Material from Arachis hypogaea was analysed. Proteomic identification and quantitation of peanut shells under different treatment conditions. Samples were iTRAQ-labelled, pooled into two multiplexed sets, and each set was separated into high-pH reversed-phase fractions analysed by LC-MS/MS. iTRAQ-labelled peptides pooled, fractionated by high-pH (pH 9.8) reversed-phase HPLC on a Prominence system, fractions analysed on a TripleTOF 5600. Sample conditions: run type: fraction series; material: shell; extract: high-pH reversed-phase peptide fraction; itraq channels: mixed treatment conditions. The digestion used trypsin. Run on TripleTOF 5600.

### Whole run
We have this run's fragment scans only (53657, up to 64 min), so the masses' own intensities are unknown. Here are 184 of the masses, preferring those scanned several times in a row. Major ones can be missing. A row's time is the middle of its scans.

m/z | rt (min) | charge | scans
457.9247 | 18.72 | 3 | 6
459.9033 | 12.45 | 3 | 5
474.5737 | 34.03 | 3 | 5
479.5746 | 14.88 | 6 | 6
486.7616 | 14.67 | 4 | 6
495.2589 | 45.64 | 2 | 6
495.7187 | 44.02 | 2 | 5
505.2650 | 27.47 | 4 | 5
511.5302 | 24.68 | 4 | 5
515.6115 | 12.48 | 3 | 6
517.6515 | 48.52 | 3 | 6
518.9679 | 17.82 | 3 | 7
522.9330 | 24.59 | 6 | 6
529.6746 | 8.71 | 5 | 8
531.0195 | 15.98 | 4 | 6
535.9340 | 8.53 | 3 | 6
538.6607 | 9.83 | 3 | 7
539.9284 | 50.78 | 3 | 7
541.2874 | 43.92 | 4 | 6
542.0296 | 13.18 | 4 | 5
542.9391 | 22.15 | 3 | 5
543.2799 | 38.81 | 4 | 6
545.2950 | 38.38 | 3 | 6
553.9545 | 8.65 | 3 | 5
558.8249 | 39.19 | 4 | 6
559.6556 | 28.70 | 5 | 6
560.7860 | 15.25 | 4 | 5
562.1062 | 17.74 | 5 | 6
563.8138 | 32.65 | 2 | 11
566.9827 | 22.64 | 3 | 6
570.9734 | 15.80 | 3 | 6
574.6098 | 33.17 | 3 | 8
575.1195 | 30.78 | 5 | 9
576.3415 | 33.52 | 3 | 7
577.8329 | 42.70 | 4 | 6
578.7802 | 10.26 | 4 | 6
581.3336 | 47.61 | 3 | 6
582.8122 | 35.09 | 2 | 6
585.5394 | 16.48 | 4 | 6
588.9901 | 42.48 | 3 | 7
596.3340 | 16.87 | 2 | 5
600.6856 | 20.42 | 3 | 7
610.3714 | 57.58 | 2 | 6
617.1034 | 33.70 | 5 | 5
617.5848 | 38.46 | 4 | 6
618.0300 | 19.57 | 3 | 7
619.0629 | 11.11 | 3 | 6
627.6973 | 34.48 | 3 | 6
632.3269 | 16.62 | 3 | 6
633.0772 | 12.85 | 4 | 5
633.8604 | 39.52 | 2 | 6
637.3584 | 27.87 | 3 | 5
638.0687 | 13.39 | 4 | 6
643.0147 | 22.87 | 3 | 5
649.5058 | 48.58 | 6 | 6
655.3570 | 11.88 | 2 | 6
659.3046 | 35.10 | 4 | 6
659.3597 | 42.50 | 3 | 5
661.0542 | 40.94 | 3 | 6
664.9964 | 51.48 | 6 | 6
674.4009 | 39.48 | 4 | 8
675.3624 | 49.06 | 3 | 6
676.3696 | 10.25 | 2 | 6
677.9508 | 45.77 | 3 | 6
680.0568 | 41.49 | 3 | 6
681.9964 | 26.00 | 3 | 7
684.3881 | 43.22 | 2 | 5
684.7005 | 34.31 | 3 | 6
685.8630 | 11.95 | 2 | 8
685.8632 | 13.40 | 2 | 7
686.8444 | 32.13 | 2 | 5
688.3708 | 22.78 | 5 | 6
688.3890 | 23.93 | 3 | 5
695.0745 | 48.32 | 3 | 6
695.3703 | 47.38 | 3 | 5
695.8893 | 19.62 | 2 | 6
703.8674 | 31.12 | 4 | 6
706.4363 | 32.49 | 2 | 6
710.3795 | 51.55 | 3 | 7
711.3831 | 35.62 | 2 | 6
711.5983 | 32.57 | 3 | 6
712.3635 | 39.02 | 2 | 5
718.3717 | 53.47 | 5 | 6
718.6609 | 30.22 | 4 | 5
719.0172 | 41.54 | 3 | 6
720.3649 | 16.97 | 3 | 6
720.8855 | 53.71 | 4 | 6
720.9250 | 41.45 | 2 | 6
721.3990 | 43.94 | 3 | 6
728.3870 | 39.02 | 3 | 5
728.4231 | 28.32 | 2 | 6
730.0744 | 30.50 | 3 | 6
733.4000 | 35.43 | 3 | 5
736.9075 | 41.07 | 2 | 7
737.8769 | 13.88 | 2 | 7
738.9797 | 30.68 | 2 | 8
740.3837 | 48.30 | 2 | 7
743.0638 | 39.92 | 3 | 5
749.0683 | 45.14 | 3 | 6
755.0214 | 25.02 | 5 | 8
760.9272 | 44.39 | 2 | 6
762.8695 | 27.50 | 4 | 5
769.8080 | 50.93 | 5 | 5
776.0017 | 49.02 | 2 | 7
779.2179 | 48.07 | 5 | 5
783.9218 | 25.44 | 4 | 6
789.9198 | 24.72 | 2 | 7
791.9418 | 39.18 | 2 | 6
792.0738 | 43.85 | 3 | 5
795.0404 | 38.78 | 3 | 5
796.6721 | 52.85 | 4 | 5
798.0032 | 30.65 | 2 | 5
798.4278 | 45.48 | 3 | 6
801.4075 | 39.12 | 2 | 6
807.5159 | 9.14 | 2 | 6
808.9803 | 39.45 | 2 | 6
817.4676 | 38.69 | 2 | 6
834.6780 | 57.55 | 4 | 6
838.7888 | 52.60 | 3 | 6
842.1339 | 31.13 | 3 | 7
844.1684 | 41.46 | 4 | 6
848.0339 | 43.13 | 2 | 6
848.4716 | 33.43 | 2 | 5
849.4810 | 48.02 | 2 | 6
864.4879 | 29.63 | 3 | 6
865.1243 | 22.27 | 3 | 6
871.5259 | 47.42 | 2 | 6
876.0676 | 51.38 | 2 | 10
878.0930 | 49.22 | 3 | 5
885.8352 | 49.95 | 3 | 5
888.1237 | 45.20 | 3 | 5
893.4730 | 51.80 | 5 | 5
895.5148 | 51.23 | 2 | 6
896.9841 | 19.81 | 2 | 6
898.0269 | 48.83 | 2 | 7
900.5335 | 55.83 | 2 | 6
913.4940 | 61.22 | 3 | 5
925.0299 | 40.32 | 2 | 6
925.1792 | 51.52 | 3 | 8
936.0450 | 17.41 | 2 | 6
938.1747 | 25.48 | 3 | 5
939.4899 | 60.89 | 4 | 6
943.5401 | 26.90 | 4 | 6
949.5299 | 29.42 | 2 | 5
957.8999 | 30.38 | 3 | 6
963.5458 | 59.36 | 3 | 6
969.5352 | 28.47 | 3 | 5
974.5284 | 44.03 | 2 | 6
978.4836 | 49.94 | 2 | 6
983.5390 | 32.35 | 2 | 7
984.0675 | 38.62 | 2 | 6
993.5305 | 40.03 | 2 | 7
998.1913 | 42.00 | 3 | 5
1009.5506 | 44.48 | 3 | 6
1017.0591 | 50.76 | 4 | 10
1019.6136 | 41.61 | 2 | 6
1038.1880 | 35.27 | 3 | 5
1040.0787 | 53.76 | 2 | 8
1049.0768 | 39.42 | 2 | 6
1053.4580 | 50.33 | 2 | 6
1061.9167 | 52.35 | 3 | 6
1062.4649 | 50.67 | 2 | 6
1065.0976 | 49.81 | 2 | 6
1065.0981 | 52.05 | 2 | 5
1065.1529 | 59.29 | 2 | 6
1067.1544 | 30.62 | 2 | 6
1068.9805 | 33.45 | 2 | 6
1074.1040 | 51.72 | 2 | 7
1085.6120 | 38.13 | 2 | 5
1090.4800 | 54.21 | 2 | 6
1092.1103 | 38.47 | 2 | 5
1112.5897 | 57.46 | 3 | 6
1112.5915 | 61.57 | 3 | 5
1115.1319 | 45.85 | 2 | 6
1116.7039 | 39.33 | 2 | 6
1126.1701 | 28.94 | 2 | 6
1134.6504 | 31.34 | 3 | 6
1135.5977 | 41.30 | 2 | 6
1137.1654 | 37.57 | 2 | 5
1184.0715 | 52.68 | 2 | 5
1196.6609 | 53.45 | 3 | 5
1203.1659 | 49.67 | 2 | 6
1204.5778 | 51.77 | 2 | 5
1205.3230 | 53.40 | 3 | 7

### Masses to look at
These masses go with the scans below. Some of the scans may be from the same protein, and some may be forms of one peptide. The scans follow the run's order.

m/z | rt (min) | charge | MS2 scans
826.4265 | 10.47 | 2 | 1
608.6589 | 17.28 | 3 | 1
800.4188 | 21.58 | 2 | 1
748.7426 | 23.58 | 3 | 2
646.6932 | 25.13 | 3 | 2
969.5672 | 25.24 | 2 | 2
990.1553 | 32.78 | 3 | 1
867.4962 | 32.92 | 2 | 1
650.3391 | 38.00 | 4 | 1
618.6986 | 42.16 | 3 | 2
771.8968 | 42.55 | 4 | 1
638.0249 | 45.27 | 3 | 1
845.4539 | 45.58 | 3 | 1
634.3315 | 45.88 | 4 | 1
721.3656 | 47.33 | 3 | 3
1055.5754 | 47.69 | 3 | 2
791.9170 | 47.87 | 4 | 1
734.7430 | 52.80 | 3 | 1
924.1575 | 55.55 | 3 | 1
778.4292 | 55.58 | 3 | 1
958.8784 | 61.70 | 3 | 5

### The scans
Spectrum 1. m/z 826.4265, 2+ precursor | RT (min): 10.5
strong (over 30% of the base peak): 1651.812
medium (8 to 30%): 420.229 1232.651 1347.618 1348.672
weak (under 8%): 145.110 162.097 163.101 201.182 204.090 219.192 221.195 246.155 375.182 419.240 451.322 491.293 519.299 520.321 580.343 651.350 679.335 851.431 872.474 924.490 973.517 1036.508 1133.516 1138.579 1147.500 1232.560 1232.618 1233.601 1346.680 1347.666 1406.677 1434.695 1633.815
Annotation: y2 (246.155), y8 (872.474), y9 (973.517), y10 (1133.516), y11 (1232.618), b2 (519.299), b3 (679.335), b5 (851.431), b7 (1036.508), b10 (1406.677), a3 (651.350)
Match: (itraq8)-DVC(cam)TAANQELAR
Confidence in the match: very high
Source protein: Fibronectin type III-like domain-containing protein (Ahy_A03g010535, A0A445DMM1)

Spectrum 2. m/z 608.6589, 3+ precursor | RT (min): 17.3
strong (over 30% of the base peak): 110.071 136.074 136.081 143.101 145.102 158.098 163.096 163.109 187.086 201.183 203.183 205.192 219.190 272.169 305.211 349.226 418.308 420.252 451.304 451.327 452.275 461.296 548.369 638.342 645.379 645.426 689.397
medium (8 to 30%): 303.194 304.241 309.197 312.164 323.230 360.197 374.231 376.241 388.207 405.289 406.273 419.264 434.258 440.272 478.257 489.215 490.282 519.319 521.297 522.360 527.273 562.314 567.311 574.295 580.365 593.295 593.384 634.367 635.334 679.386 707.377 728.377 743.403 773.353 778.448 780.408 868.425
Annotation: y1 (451.327), y2 (522.360), y6(2+) (478.257), b1 (434.258), b2 (521.297), b3 (635.334)
Match: (itraq8)-ESNFSANTM(ox)AK(itraq8)
Confidence in the match: low
Source protein: RNase H type-1 domain-containing protein (Ahy_A09g045528, A0A445BMJ5), if the peptide is right

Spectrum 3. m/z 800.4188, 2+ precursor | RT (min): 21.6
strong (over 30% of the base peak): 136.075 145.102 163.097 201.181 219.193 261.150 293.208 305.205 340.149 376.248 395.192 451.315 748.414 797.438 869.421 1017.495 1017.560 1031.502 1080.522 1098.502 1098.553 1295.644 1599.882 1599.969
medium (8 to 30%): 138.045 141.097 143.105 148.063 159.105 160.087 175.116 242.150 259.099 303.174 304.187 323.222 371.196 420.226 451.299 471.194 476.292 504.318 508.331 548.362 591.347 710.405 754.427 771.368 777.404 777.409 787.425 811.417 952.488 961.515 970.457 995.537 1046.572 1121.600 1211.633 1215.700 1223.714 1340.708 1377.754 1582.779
Annotation: y1 (148.063), y2 (261.150), b1 (376.248), b3 (504.318), b4 (591.347), b5 (754.427), b6 (869.421), b8 (1098.553), b9 (1211.633), y3-H2O (371.196), b7-H2O (952.488), b8-H2O (1080.522), immonium Y (136.075)
Match: (itraq8)-AGASYDTQIQLE
Confidence in the match: very high
Source protein: Expansin-like B8 (Ahy_Scaffold1g107067, A0A444WUE6)

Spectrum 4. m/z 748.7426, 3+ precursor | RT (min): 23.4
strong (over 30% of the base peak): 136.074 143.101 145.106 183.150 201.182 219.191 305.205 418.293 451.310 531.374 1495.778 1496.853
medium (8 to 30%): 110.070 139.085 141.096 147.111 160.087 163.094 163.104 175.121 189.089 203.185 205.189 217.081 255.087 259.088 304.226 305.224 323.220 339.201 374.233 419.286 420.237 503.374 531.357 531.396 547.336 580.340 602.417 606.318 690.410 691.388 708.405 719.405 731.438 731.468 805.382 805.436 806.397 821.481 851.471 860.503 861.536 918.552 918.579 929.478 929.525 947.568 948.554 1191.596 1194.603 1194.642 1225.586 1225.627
Annotation: y1 (451.310), y3 (708.405), y5 (918.552), b1 (418.293), b2 (531.374), b3 (602.417), b4 (731.468), b5 (860.503), b8 (1225.627), y3-H2O (690.410), y3-NH3 (691.388), y10-H2O (1495.778), b6-H2O (929.525), a2 (503.374), internal PIQ (339.201), immonium Y (136.074)
Match: (itraq8)-LIAEESYDTPIQEK(itraq8)
Confidence in the match: very high
Source protein: Protein SGT1 homolog (Ahy_B05g073887, A0A444YXB6)

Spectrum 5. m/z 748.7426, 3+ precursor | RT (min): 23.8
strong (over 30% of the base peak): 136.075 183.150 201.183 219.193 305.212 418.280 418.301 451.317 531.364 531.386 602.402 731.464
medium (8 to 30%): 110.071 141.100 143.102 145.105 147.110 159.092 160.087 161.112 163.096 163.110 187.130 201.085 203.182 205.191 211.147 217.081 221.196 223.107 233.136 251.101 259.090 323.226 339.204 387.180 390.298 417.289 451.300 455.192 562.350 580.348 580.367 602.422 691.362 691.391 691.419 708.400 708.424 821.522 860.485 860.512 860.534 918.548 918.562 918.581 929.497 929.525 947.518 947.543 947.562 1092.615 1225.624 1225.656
The same precursor as scan 4 and at about the same time. The peaks in common include scan 4's b1, b2, b3, b4, b5, b8, y1 and y5.
Annotation: y1 (451.317), y2 (580.367), y3 (708.424), y5 (918.562), b1 (418.301), b2 (531.386), b3 (602.422), b4 (731.464), b5 (860.512), b6 (947.543), b8 (1225.624), y2-H2O (562.350), y3-NH3 (691.391), b6-H2O (929.525), internal PIQ (339.204), immonium Y (136.075)
Match: (itraq8)-LIAEESYDTPIQEK(itraq8)
Confidence in the match: very high
Source protein: Protein SGT1 homolog (Ahy_B05g073887, A0A444YXB6)

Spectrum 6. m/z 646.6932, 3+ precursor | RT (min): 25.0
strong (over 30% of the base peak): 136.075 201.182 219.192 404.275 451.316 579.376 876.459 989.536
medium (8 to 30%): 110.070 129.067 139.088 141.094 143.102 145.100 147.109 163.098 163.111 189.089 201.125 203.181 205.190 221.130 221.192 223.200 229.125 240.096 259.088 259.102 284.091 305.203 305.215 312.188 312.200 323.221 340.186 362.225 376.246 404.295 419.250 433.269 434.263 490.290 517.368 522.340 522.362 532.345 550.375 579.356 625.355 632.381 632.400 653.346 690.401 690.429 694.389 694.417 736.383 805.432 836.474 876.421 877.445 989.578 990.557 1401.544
Annotation: y1 (451.316), y2 (522.362), y3 (579.376), y5 (836.474), b1 (404.275), b2 (517.368), b3 (632.400), b5 (876.459), b6 (989.536), y4-NH3 (690.401)
Match: (itraq8)-VLDEDLIEQGAK(itraq8)
Confidence in the match: very high
Source protein: NADPH--cytochrome P450 reductase (Ahy_A07g033371, A0A445C920)

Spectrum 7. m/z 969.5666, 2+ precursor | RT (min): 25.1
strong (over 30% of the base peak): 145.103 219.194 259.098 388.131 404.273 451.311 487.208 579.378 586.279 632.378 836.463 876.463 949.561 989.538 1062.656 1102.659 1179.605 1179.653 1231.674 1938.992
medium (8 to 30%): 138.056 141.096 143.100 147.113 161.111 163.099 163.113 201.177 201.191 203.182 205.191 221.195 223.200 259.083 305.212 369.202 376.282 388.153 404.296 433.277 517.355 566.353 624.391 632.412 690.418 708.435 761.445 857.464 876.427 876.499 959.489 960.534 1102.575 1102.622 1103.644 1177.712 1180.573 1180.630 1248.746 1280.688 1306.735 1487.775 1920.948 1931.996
Same neutral mass as scan 6, in a different charge state and at about the same time. The peaks in common include scan 6's b1, b2, b5, b6, y1, y3 and y5.
Annotation: y1 (451.311), y3 (579.378), y5 (836.463), y6 (949.561), y7 (1062.656), y9 (1306.735), b1 (404.273), b2 (517.355), b4 (761.445), b5 (876.463), b6 (989.538), b7 (1102.622), b8 (1231.674), b11 (1487.775), y4-NH3 (690.418), a1 (376.282), prec-H2O(2+) (960.534), intact tag (305.212)
Match: (itraq8)-VLDEDLIEQGAK(itraq8)
Confidence in the match: very high
Source protein: NADPH--cytochrome P450 reductase (Ahy_A07g033371, A0A445C920)

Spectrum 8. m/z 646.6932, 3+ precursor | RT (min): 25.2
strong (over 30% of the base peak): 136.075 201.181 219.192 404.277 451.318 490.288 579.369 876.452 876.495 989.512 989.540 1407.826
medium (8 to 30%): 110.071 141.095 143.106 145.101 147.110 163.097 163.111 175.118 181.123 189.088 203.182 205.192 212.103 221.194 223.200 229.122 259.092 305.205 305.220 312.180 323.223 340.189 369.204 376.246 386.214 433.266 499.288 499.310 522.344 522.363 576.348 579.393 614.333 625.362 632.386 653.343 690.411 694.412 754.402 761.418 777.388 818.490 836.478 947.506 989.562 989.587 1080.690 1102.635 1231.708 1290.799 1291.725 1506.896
The same precursor as scan 6 and at about the same time. Shared peaks include scan 6's b1, b3, b5, b6, y1, y2, y3 and y5.
Annotation: y1 (451.318), y2 (522.363), y3 (579.369), y5 (836.478), b1 (404.277), b3 (632.386), b4 (761.418), b5 (876.452), b6 (989.540), b7 (1102.635), y4-NH3 (690.411)
Match: (itraq8)-VLDEDLIEQGAK(itraq8)
Confidence in the match: very high
Source protein: NADPH--cytochrome P450 reductase (Ahy_A07g033371, A0A445C920)

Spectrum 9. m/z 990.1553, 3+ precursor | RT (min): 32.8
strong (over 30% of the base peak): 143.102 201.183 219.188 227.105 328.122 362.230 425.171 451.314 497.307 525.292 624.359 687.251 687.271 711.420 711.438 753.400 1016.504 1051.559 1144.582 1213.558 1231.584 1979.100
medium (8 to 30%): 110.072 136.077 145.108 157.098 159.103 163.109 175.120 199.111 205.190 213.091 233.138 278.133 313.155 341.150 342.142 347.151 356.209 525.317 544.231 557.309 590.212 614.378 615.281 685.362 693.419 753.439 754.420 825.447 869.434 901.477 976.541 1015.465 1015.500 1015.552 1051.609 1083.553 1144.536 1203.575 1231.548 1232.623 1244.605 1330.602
Annotation: y1 (451.314), y2 (614.378), y3 (711.438), y6 (1051.559), b1 (362.230), b2 (525.292), b3 (624.359), b4 (753.400), b6 (1015.500), b7 (1144.536), b8 (1231.584), y3-H2O (693.419), b8-H2O (1213.558), a2 (497.307), a8 (1203.575), internal PPDDFD (687.251), immonium Y (136.077)
Match: (itraq8)-GYVEFDESPPDDFDPENPYK(itraq8)
Confidence in the match: very high
Source protein: NADH dehydrogenase [ubiquinone] 1 beta subcomplex subunit 10-B (Ahy_A05g023038, A0A445D291)

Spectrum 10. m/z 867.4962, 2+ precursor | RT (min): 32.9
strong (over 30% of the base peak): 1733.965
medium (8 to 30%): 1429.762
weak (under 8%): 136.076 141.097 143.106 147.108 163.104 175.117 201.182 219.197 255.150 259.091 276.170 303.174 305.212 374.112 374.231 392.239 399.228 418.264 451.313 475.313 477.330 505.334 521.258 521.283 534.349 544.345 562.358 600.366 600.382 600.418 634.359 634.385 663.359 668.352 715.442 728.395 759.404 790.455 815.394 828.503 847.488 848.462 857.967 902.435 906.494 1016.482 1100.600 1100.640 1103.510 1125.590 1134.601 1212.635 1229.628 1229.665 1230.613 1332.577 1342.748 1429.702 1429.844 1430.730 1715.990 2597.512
Annotation: y1 (175.117), y2 (303.174), y5 (600.382), y7 (828.503), y10 (1100.600), y11 (1229.665), y12 (1342.748), b1 (392.239), b2 (505.334), b3 (634.359), b6 (906.494), b8 (1134.601), y3-NH3 (399.228), y11-NH3 (1212.635), y12-NH3(2+) (663.359), a2 (477.330), prec (1733.965), intact tag (305.212)
Match: (itraq8)-SLEGTNLDALLQR
Confidence in the match: very high
Source protein: MIF4G domain-containing protein (Ahy_B03g065096, A0A445A0R5)

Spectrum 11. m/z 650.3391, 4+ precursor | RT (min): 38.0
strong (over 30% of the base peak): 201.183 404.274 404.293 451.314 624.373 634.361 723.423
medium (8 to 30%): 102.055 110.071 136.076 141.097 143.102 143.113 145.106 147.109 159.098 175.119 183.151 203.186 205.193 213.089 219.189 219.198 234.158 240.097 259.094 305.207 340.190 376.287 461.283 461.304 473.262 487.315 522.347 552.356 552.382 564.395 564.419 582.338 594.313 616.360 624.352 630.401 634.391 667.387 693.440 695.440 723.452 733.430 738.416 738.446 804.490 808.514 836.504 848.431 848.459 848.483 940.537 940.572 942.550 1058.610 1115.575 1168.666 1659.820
Annotation: y1 (451.314), y2 (564.395), y3 (693.440), b1 (404.274), b3 (634.361), b4 (733.430), b5 (848.459), b7 (1058.610), b2-H2O (487.315), b3-H2O (616.360), a1 (376.287), immonium E (102.055), intact tag (305.207)
Match: (itraq8)-VTEVDPLEEANFEQELK(itraq8)
Confidence in the match: very high
Source protein: MIF4G domain-containing protein (Ahy_B03g065096, A0A445A0R5)

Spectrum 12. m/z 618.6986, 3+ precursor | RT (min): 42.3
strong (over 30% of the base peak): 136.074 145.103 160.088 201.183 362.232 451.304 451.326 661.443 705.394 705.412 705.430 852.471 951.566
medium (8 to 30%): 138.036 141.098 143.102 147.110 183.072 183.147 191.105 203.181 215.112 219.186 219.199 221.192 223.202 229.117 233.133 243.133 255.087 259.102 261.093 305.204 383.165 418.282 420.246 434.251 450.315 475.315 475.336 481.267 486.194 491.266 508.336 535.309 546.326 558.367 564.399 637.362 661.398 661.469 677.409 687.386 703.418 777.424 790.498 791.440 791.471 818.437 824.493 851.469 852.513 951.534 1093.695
Annotation: y1 (451.326), y2 (564.399), y3 (661.443), y4 (790.498), b1 (362.232), b2 (475.315), b4 (705.412), b5 (852.471), b6 (951.534), b4-H2O (687.386), a4 (677.409)
Match: (itraq8)-GLTEFVLEPLK(itraq8)
Confidence in the match: very high
Source protein: ER membrane protein complex subunit 7 beta-sandwich domain-containing protein (Ahy_A08g040930, A0A445C138)

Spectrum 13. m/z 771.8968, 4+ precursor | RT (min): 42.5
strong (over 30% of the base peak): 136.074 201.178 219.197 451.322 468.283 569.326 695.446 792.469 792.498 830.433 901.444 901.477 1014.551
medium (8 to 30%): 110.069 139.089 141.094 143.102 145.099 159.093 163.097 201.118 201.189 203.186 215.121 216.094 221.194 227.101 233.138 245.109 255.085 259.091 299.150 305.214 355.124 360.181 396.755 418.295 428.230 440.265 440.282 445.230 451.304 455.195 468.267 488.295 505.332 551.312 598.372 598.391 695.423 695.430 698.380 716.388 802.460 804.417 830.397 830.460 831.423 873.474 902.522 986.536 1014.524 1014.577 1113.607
Annotation: y1 (451.322), y2 (598.391), y3 (695.446), y4 (792.498), y4(2+) (396.755), b1 (468.283), b2 (569.326), b3 (716.388), b4 (830.433), b5 (901.477), b6 (1014.551), b7 (1113.607), b2-H2O (551.312), b3-H2O (698.380), a1 (440.282), immonium Y (136.074), intact tag (305.214)
Match: (itraq8)-YTFNALVSQQDLDDTYNPPFK(itraq8)
Confidence in the match: very high
Source protein: Fibronectin type III-like domain-containing protein (Ahy_A03g010535, A0A445DMM1)

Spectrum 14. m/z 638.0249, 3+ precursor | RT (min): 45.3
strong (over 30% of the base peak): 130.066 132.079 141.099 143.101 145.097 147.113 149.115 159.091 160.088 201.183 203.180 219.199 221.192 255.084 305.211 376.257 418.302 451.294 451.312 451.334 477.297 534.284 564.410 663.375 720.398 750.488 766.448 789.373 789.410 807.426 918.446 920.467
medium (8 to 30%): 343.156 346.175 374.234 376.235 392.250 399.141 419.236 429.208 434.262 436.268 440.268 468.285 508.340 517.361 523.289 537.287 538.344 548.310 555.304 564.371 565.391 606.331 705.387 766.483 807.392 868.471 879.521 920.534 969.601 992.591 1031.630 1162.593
Annotation: y1 (451.312), y2 (564.410), y3 (750.488), y4 (879.521), y4(2+) (440.268), y5 (992.591), b1 (376.257), b2 (477.297), b3 (606.331), b5 (807.426), b5-H2O (789.410), immonium W (159.091), intact tag (305.211)
Match: (itraq8)-ATENSILEWLK(itraq8)
Confidence in the match: very high
Source protein: ATP-dependent DNA helicase (Ahy_B09g095816, A0A444XH38)

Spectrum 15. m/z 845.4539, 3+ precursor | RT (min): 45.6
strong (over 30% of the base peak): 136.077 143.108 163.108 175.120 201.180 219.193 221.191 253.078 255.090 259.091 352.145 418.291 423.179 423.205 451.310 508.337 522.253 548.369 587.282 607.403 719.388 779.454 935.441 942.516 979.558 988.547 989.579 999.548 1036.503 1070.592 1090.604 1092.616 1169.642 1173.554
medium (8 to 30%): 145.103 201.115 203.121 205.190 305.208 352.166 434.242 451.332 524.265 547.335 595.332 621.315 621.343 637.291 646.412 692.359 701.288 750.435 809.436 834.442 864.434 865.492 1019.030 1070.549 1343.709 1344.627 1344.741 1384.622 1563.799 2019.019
Annotation: y1 (175.120), y6 (692.359), y8 (935.441), y9 (1036.503), y10 (1173.554), y10(2+) (587.282), b2 (547.335), b4 (719.388), b6 (979.558), b7 (1092.616)
Match: (itraq8)-ELGDFLLVGIHTDQTVSETR
Confidence in the match: high
Source protein: Ethanolamine-phosphate cytidylyltransferase (PECT, A0A0R4VP56)

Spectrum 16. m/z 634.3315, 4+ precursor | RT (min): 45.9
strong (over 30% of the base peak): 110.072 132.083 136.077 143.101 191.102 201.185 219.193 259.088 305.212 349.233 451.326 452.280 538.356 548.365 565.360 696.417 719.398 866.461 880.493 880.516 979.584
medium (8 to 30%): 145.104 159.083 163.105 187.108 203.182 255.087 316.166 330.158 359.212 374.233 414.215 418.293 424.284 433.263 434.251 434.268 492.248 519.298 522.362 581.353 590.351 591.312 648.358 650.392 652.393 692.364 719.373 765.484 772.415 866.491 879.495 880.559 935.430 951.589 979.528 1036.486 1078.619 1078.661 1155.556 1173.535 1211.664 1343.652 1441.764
Same neutral mass as scan 15, at another charge and at about the same time. The peaks in common include that scan's b4, y6, y8, y9 and y10.
Annotation: y4 (492.248), y5 (591.312), y6 (692.364), y8 (935.430), y9 (1036.486), y10 (1173.535), y12 (1343.652), b1 (434.251), b4 (719.398), b5 (866.461), b6 (979.528), y10-H2O (1155.556), immonium H (110.072), intact tag (305.212)
Match: (itraq8)-ELGDFLLVGIHTDQTVSETR
Confidence in the match: very high
Source protein: Ethanolamine-phosphate cytidylyltransferase (PECT, A0A0R4VP56)

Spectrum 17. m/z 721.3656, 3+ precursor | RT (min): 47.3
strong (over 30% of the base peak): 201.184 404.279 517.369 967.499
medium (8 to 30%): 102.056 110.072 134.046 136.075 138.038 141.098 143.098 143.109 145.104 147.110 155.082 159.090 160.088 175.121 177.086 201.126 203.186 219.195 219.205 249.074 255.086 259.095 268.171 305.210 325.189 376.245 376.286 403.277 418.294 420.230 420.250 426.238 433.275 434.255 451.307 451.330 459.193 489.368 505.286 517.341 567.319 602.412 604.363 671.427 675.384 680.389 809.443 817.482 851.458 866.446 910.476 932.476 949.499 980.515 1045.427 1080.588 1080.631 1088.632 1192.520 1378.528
Annotation: y1 (134.046), y2 (249.074), y9 (1045.427), y12 (1378.528), b1 (404.279), b2 (517.369), b4 (671.427), a1 (376.286), a2 (489.368), internal PGLG (325.189), immonium E (102.056), immonium Y (136.075)
Match: (itraq8)-VIPGLGEFGDRYFGTDD
Confidence in the match: high
Source protein: Uridine kinase (Ahy_B06g084787, A0A444YSR8)

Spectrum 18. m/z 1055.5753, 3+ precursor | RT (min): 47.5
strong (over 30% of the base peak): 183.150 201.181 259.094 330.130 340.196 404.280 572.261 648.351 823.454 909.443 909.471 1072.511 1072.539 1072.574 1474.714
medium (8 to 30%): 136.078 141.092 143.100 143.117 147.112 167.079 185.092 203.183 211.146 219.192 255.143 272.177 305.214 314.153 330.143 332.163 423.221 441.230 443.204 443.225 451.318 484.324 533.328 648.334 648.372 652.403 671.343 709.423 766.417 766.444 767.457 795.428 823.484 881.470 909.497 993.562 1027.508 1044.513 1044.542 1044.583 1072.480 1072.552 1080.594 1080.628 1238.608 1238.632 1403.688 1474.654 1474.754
Annotation: y1 (451.318), y3 (652.403), y4 (709.423), y5 (766.444), y6 (823.454), y8 (993.562), y9 (1080.594), y16(2+) (881.470), b1 (404.280), b2 (533.328), b3 (648.351), b4 (795.428), b5 (909.471), b6 (1072.539), b9 (1403.688), b10 (1474.714), b8-H2O (1238.608), internal PSF-H2O (314.153), internal PSF (332.163), immonium Y (136.078), intact tag (305.214)
Match: (itraq8)-VEDFNYPSFAVPLETASGIGGGSNK(itraq8)
Confidence in the match: very high
Source protein: Subtilisin-like protease SBT1.7 (Ahy_B06g085930, A0A444YW37)

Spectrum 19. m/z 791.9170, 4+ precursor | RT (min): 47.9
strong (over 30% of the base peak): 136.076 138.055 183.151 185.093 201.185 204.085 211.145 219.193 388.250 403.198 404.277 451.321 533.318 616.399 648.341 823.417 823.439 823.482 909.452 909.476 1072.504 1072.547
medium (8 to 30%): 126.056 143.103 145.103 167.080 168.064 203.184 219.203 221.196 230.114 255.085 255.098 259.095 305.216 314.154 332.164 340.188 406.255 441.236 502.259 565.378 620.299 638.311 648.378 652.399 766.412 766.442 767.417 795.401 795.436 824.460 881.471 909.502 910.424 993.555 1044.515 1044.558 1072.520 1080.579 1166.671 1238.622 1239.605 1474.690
The same neutral mass as scan 18, in a different charge state and at about the same time. Recurring here: that scan's b10, y1, y3, y5, y6, y8, y9 and y16(2+).
Annotation: y1 (451.321), y3 (652.399), y5 (766.442), y6 (823.439), y8 (993.555), y9 (1080.579), y16(2+) (881.471), b1 (404.277), b2 (533.318), b3 (648.341), b4 (795.401), b5 (909.452), b6 (1072.520), b10 (1474.690), b8-H2O (1238.622), b8-NH3 (1239.605), a4 (767.417), a6 (1044.515), internal PSFAV (502.259), immonium Y (136.076)
Match: (itraq8)-VEDFNYPSFAVPLETASGIGGGSNK(itraq8)
Confidence in the match: very high
Source protein: Subtilisin-like protease SBT1.7 (Ahy_B06g085930, A0A444YW37)

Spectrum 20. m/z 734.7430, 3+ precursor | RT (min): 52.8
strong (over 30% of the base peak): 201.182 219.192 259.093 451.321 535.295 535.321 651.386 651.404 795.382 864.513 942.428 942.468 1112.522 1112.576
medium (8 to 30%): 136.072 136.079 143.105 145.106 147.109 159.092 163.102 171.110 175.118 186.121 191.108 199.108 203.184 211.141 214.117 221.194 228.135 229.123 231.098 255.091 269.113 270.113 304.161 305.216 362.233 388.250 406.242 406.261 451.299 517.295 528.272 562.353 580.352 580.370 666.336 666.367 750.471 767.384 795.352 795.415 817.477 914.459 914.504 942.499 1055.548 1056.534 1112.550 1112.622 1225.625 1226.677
Annotation: y1 (451.321), y2 (580.352), y3 (651.404), y4 (750.471), y5 (864.513), b1 (406.261), b2 (535.295), b3 (666.336), b4 (795.382), b5 (942.468), b6 (1055.548), b7 (1112.550), b8 (1225.625), y2-H2O (562.353), b2-H2O (517.295), a5 (914.459)
Match: (itraq8)-TEMEFLGLLNVAEK(itraq8)
Confidence in the match: very high
Source protein: SAC domain-containing protein (Ahy_Scaffold1g107201, A0A444WUZ4)

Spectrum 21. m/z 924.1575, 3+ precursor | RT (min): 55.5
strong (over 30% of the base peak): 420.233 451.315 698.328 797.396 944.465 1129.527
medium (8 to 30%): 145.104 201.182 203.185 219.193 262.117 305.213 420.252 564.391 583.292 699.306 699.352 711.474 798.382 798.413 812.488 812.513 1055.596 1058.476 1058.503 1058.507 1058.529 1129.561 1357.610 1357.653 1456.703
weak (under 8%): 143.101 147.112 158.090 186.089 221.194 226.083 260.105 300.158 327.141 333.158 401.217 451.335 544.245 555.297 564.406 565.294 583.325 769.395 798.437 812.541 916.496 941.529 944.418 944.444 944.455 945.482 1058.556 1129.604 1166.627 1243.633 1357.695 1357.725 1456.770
Annotation: y1 (451.315), y2 (564.406), y3 (711.474), y4 (812.513), y6 (1055.596), b1 (420.233), b2 (583.292), b3 (698.328), b4 (797.396), b5 (944.465), b6 (1058.507), b7 (1129.561), b9 (1357.653), b10 (1456.703), y7-NH3 (1166.627), y7-H2O(2+) (583.325), b2-H2O (565.294), internal MQ (260.105), internal FN (262.117), intact tag (305.213)
Match: (itraq8)-DYDVFNALDVMQNETFLK(itraq8)
Confidence in the match: very high
Source protein: Glycylpeptide N-tetradecanoyltransferase (Ahy_A09g046049, A0A445BNR8)

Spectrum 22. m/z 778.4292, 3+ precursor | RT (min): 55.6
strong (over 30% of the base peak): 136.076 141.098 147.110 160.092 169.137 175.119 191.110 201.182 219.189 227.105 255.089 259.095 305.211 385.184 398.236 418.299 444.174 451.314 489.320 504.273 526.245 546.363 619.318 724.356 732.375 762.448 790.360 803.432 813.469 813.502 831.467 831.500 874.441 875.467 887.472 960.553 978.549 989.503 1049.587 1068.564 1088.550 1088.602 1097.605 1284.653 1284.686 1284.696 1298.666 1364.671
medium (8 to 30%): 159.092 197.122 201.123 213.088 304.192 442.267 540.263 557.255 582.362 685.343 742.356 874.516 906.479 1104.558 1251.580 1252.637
Annotation: y1 (175.119), y4 (504.273), y6 (732.375), y7 (803.432), y9 (989.503), y10 (1088.550), y12 (1284.686), b1 (418.299), b3 (546.363), b6 (831.500), b7 (978.549), b8 (1049.587), b6-H2O (813.469), b7-H2O (960.553), intact tag (305.211)
Match: (itraq8)-LAGPTSFAPVVDAAIDTVER
Confidence in the match: very high
Source protein: RING-type domain-containing protein (Ahy_B03g063721, A0A444ZXY5)

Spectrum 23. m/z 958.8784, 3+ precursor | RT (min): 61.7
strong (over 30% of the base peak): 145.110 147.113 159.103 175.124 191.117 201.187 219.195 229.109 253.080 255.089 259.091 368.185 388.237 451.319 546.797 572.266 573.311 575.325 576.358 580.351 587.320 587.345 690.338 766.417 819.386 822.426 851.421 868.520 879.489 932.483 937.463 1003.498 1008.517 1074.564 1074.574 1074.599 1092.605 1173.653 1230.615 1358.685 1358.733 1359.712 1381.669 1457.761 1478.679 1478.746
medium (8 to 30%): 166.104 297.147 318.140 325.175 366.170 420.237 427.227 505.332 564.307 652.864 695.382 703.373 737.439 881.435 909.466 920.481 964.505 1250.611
Annotation: y6 (690.338), y7 (819.386), y8 (932.483), y9 (1003.498), y11 (1230.615), y13 (1358.685), y14 (1457.761), b2 (505.332), b3 (576.358), b9 (1092.605), b9-H2O (1074.574), b10-H2O (1173.653)
Match: (itraq8)-TVAASADATVIIVGANLAIEAESLDR
Confidence in the match: high
Source protein: Fibronectin type III-like domain-containing protein (Ahy_A03g010535, A0A445DMM1)

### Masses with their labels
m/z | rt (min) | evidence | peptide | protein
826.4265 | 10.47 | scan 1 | (itraq8)-DVC(cam)TAANQELAR | Fibronectin type III-like domain-containing protein (A0A445DMM1)
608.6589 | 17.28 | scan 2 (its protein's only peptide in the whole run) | (itraq8)-ESNFSANTM(ox)AK(itraq8) (only a guess) | RNase H type-1 domain-containing protein (A0A445BMJ5), if the peptide is right (rests on one peptide)
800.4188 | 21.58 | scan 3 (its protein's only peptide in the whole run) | (itraq8)-AGASYDTQIQLE | Expansin-like B8 (A0A444WUE6) (rests on one peptide)
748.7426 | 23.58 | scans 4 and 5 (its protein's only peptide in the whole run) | (itraq8)-LIAEESYDTPIQEK(itraq8) | Protein SGT1 homolog (A0A444YXB6) (rests on one peptide)
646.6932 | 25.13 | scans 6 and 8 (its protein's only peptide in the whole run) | (itraq8)-VLDEDLIEQGAK(itraq8) | NADPH--cytochrome P450 reductase (A0A445C920) (rests on one peptide)
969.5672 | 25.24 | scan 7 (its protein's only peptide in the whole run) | (itraq8)-VLDEDLIEQGAK(itraq8) | NADPH--cytochrome P450 reductase (A0A445C920) (rests on one peptide)
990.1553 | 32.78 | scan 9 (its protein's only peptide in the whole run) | (itraq8)-GYVEFDESPPDDFDPENPYK(itraq8) | NADH dehydrogenase [ubiquinone] 1 beta subcomplex subunit 10-B (A0A445D291) (rests on one peptide)
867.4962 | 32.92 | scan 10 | (itraq8)-SLEGTNLDALLQR | MIF4G domain-containing protein (A0A445A0R5)
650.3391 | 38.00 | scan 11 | (itraq8)-VTEVDPLEEANFEQELK(itraq8) | MIF4G domain-containing protein (A0A445A0R5)
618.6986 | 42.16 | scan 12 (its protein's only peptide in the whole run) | (itraq8)-GLTEFVLEPLK(itraq8) | ER membrane protein complex subunit 7 beta-sandwich domain-containing protein (A0A445C138) (rests on one peptide)
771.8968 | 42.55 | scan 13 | (itraq8)-YTFNALVSQQDLDDTYNPPFK(itraq8) | Fibronectin type III-like domain-containing protein (A0A445DMM1)
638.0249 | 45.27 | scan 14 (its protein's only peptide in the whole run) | (itraq8)-ATENSILEWLK(itraq8) | ATP-dependent DNA helicase (A0A444XH38) (rests on one peptide)
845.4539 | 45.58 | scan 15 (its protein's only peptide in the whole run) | (itraq8)-ELGDFLLVGIHTDQTVSETR | PECT (rests on one peptide)
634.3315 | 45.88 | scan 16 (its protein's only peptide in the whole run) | (itraq8)-ELGDFLLVGIHTDQTVSETR | PECT (rests on one peptide)
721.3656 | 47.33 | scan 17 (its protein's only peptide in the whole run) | (itraq8)-VIPGLGEFGDRYFGTDD | Uridine kinase (A0A444YSR8) (rests on one peptide)
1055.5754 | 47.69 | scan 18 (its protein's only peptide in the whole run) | (itraq8)-VEDFNYPSFAVPLETASGIGGGSNK(itraq8) | Subtilisin-like protease SBT1.7 (A0A444YW37) (rests on one peptide)
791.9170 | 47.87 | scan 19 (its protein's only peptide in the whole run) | (itraq8)-VEDFNYPSFAVPLETASGIGGGSNK(itraq8) | Subtilisin-like protease SBT1.7 (A0A444YW37) (rests on one peptide)
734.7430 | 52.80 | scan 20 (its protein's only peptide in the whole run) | (itraq8)-TEMEFLGLLNVAEK(itraq8) | SAC domain-containing protein (A0A444WUZ4) (rests on one peptide)
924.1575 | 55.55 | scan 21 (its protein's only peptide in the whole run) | (itraq8)-DYDVFNALDVMQNETFLK(itraq8) | Glycylpeptide N-tetradecanoyltransferase (A0A445BNR8) (rests on one peptide)
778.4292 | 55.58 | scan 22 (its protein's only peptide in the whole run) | (itraq8)-LAGPTSFAPVVDAAIDTVER | RING-type domain-containing protein (A0A444ZXY5) (rests on one peptide)
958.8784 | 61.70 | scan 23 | (itraq8)-TVAASADATVIIVGANLAIEAESLDR | Fibronectin type III-like domain-containing protein (A0A445DMM1)

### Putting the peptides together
- Scans 1, 13 and 23: 3 peptides of Fibronectin type III-like domain-containing protein (Ahy_A03g010535, A0A445DMM1). These scans cover residues 247-267, 402-413 and 498-523 of its 785 residues.
- Scans 10 and 11: 2 peptides of MIF4G domain-containing protein (Ahy_B03g065096, A0A445A0R5). These scans cover residues 451-463 and 991-1007 of its 1182 residues.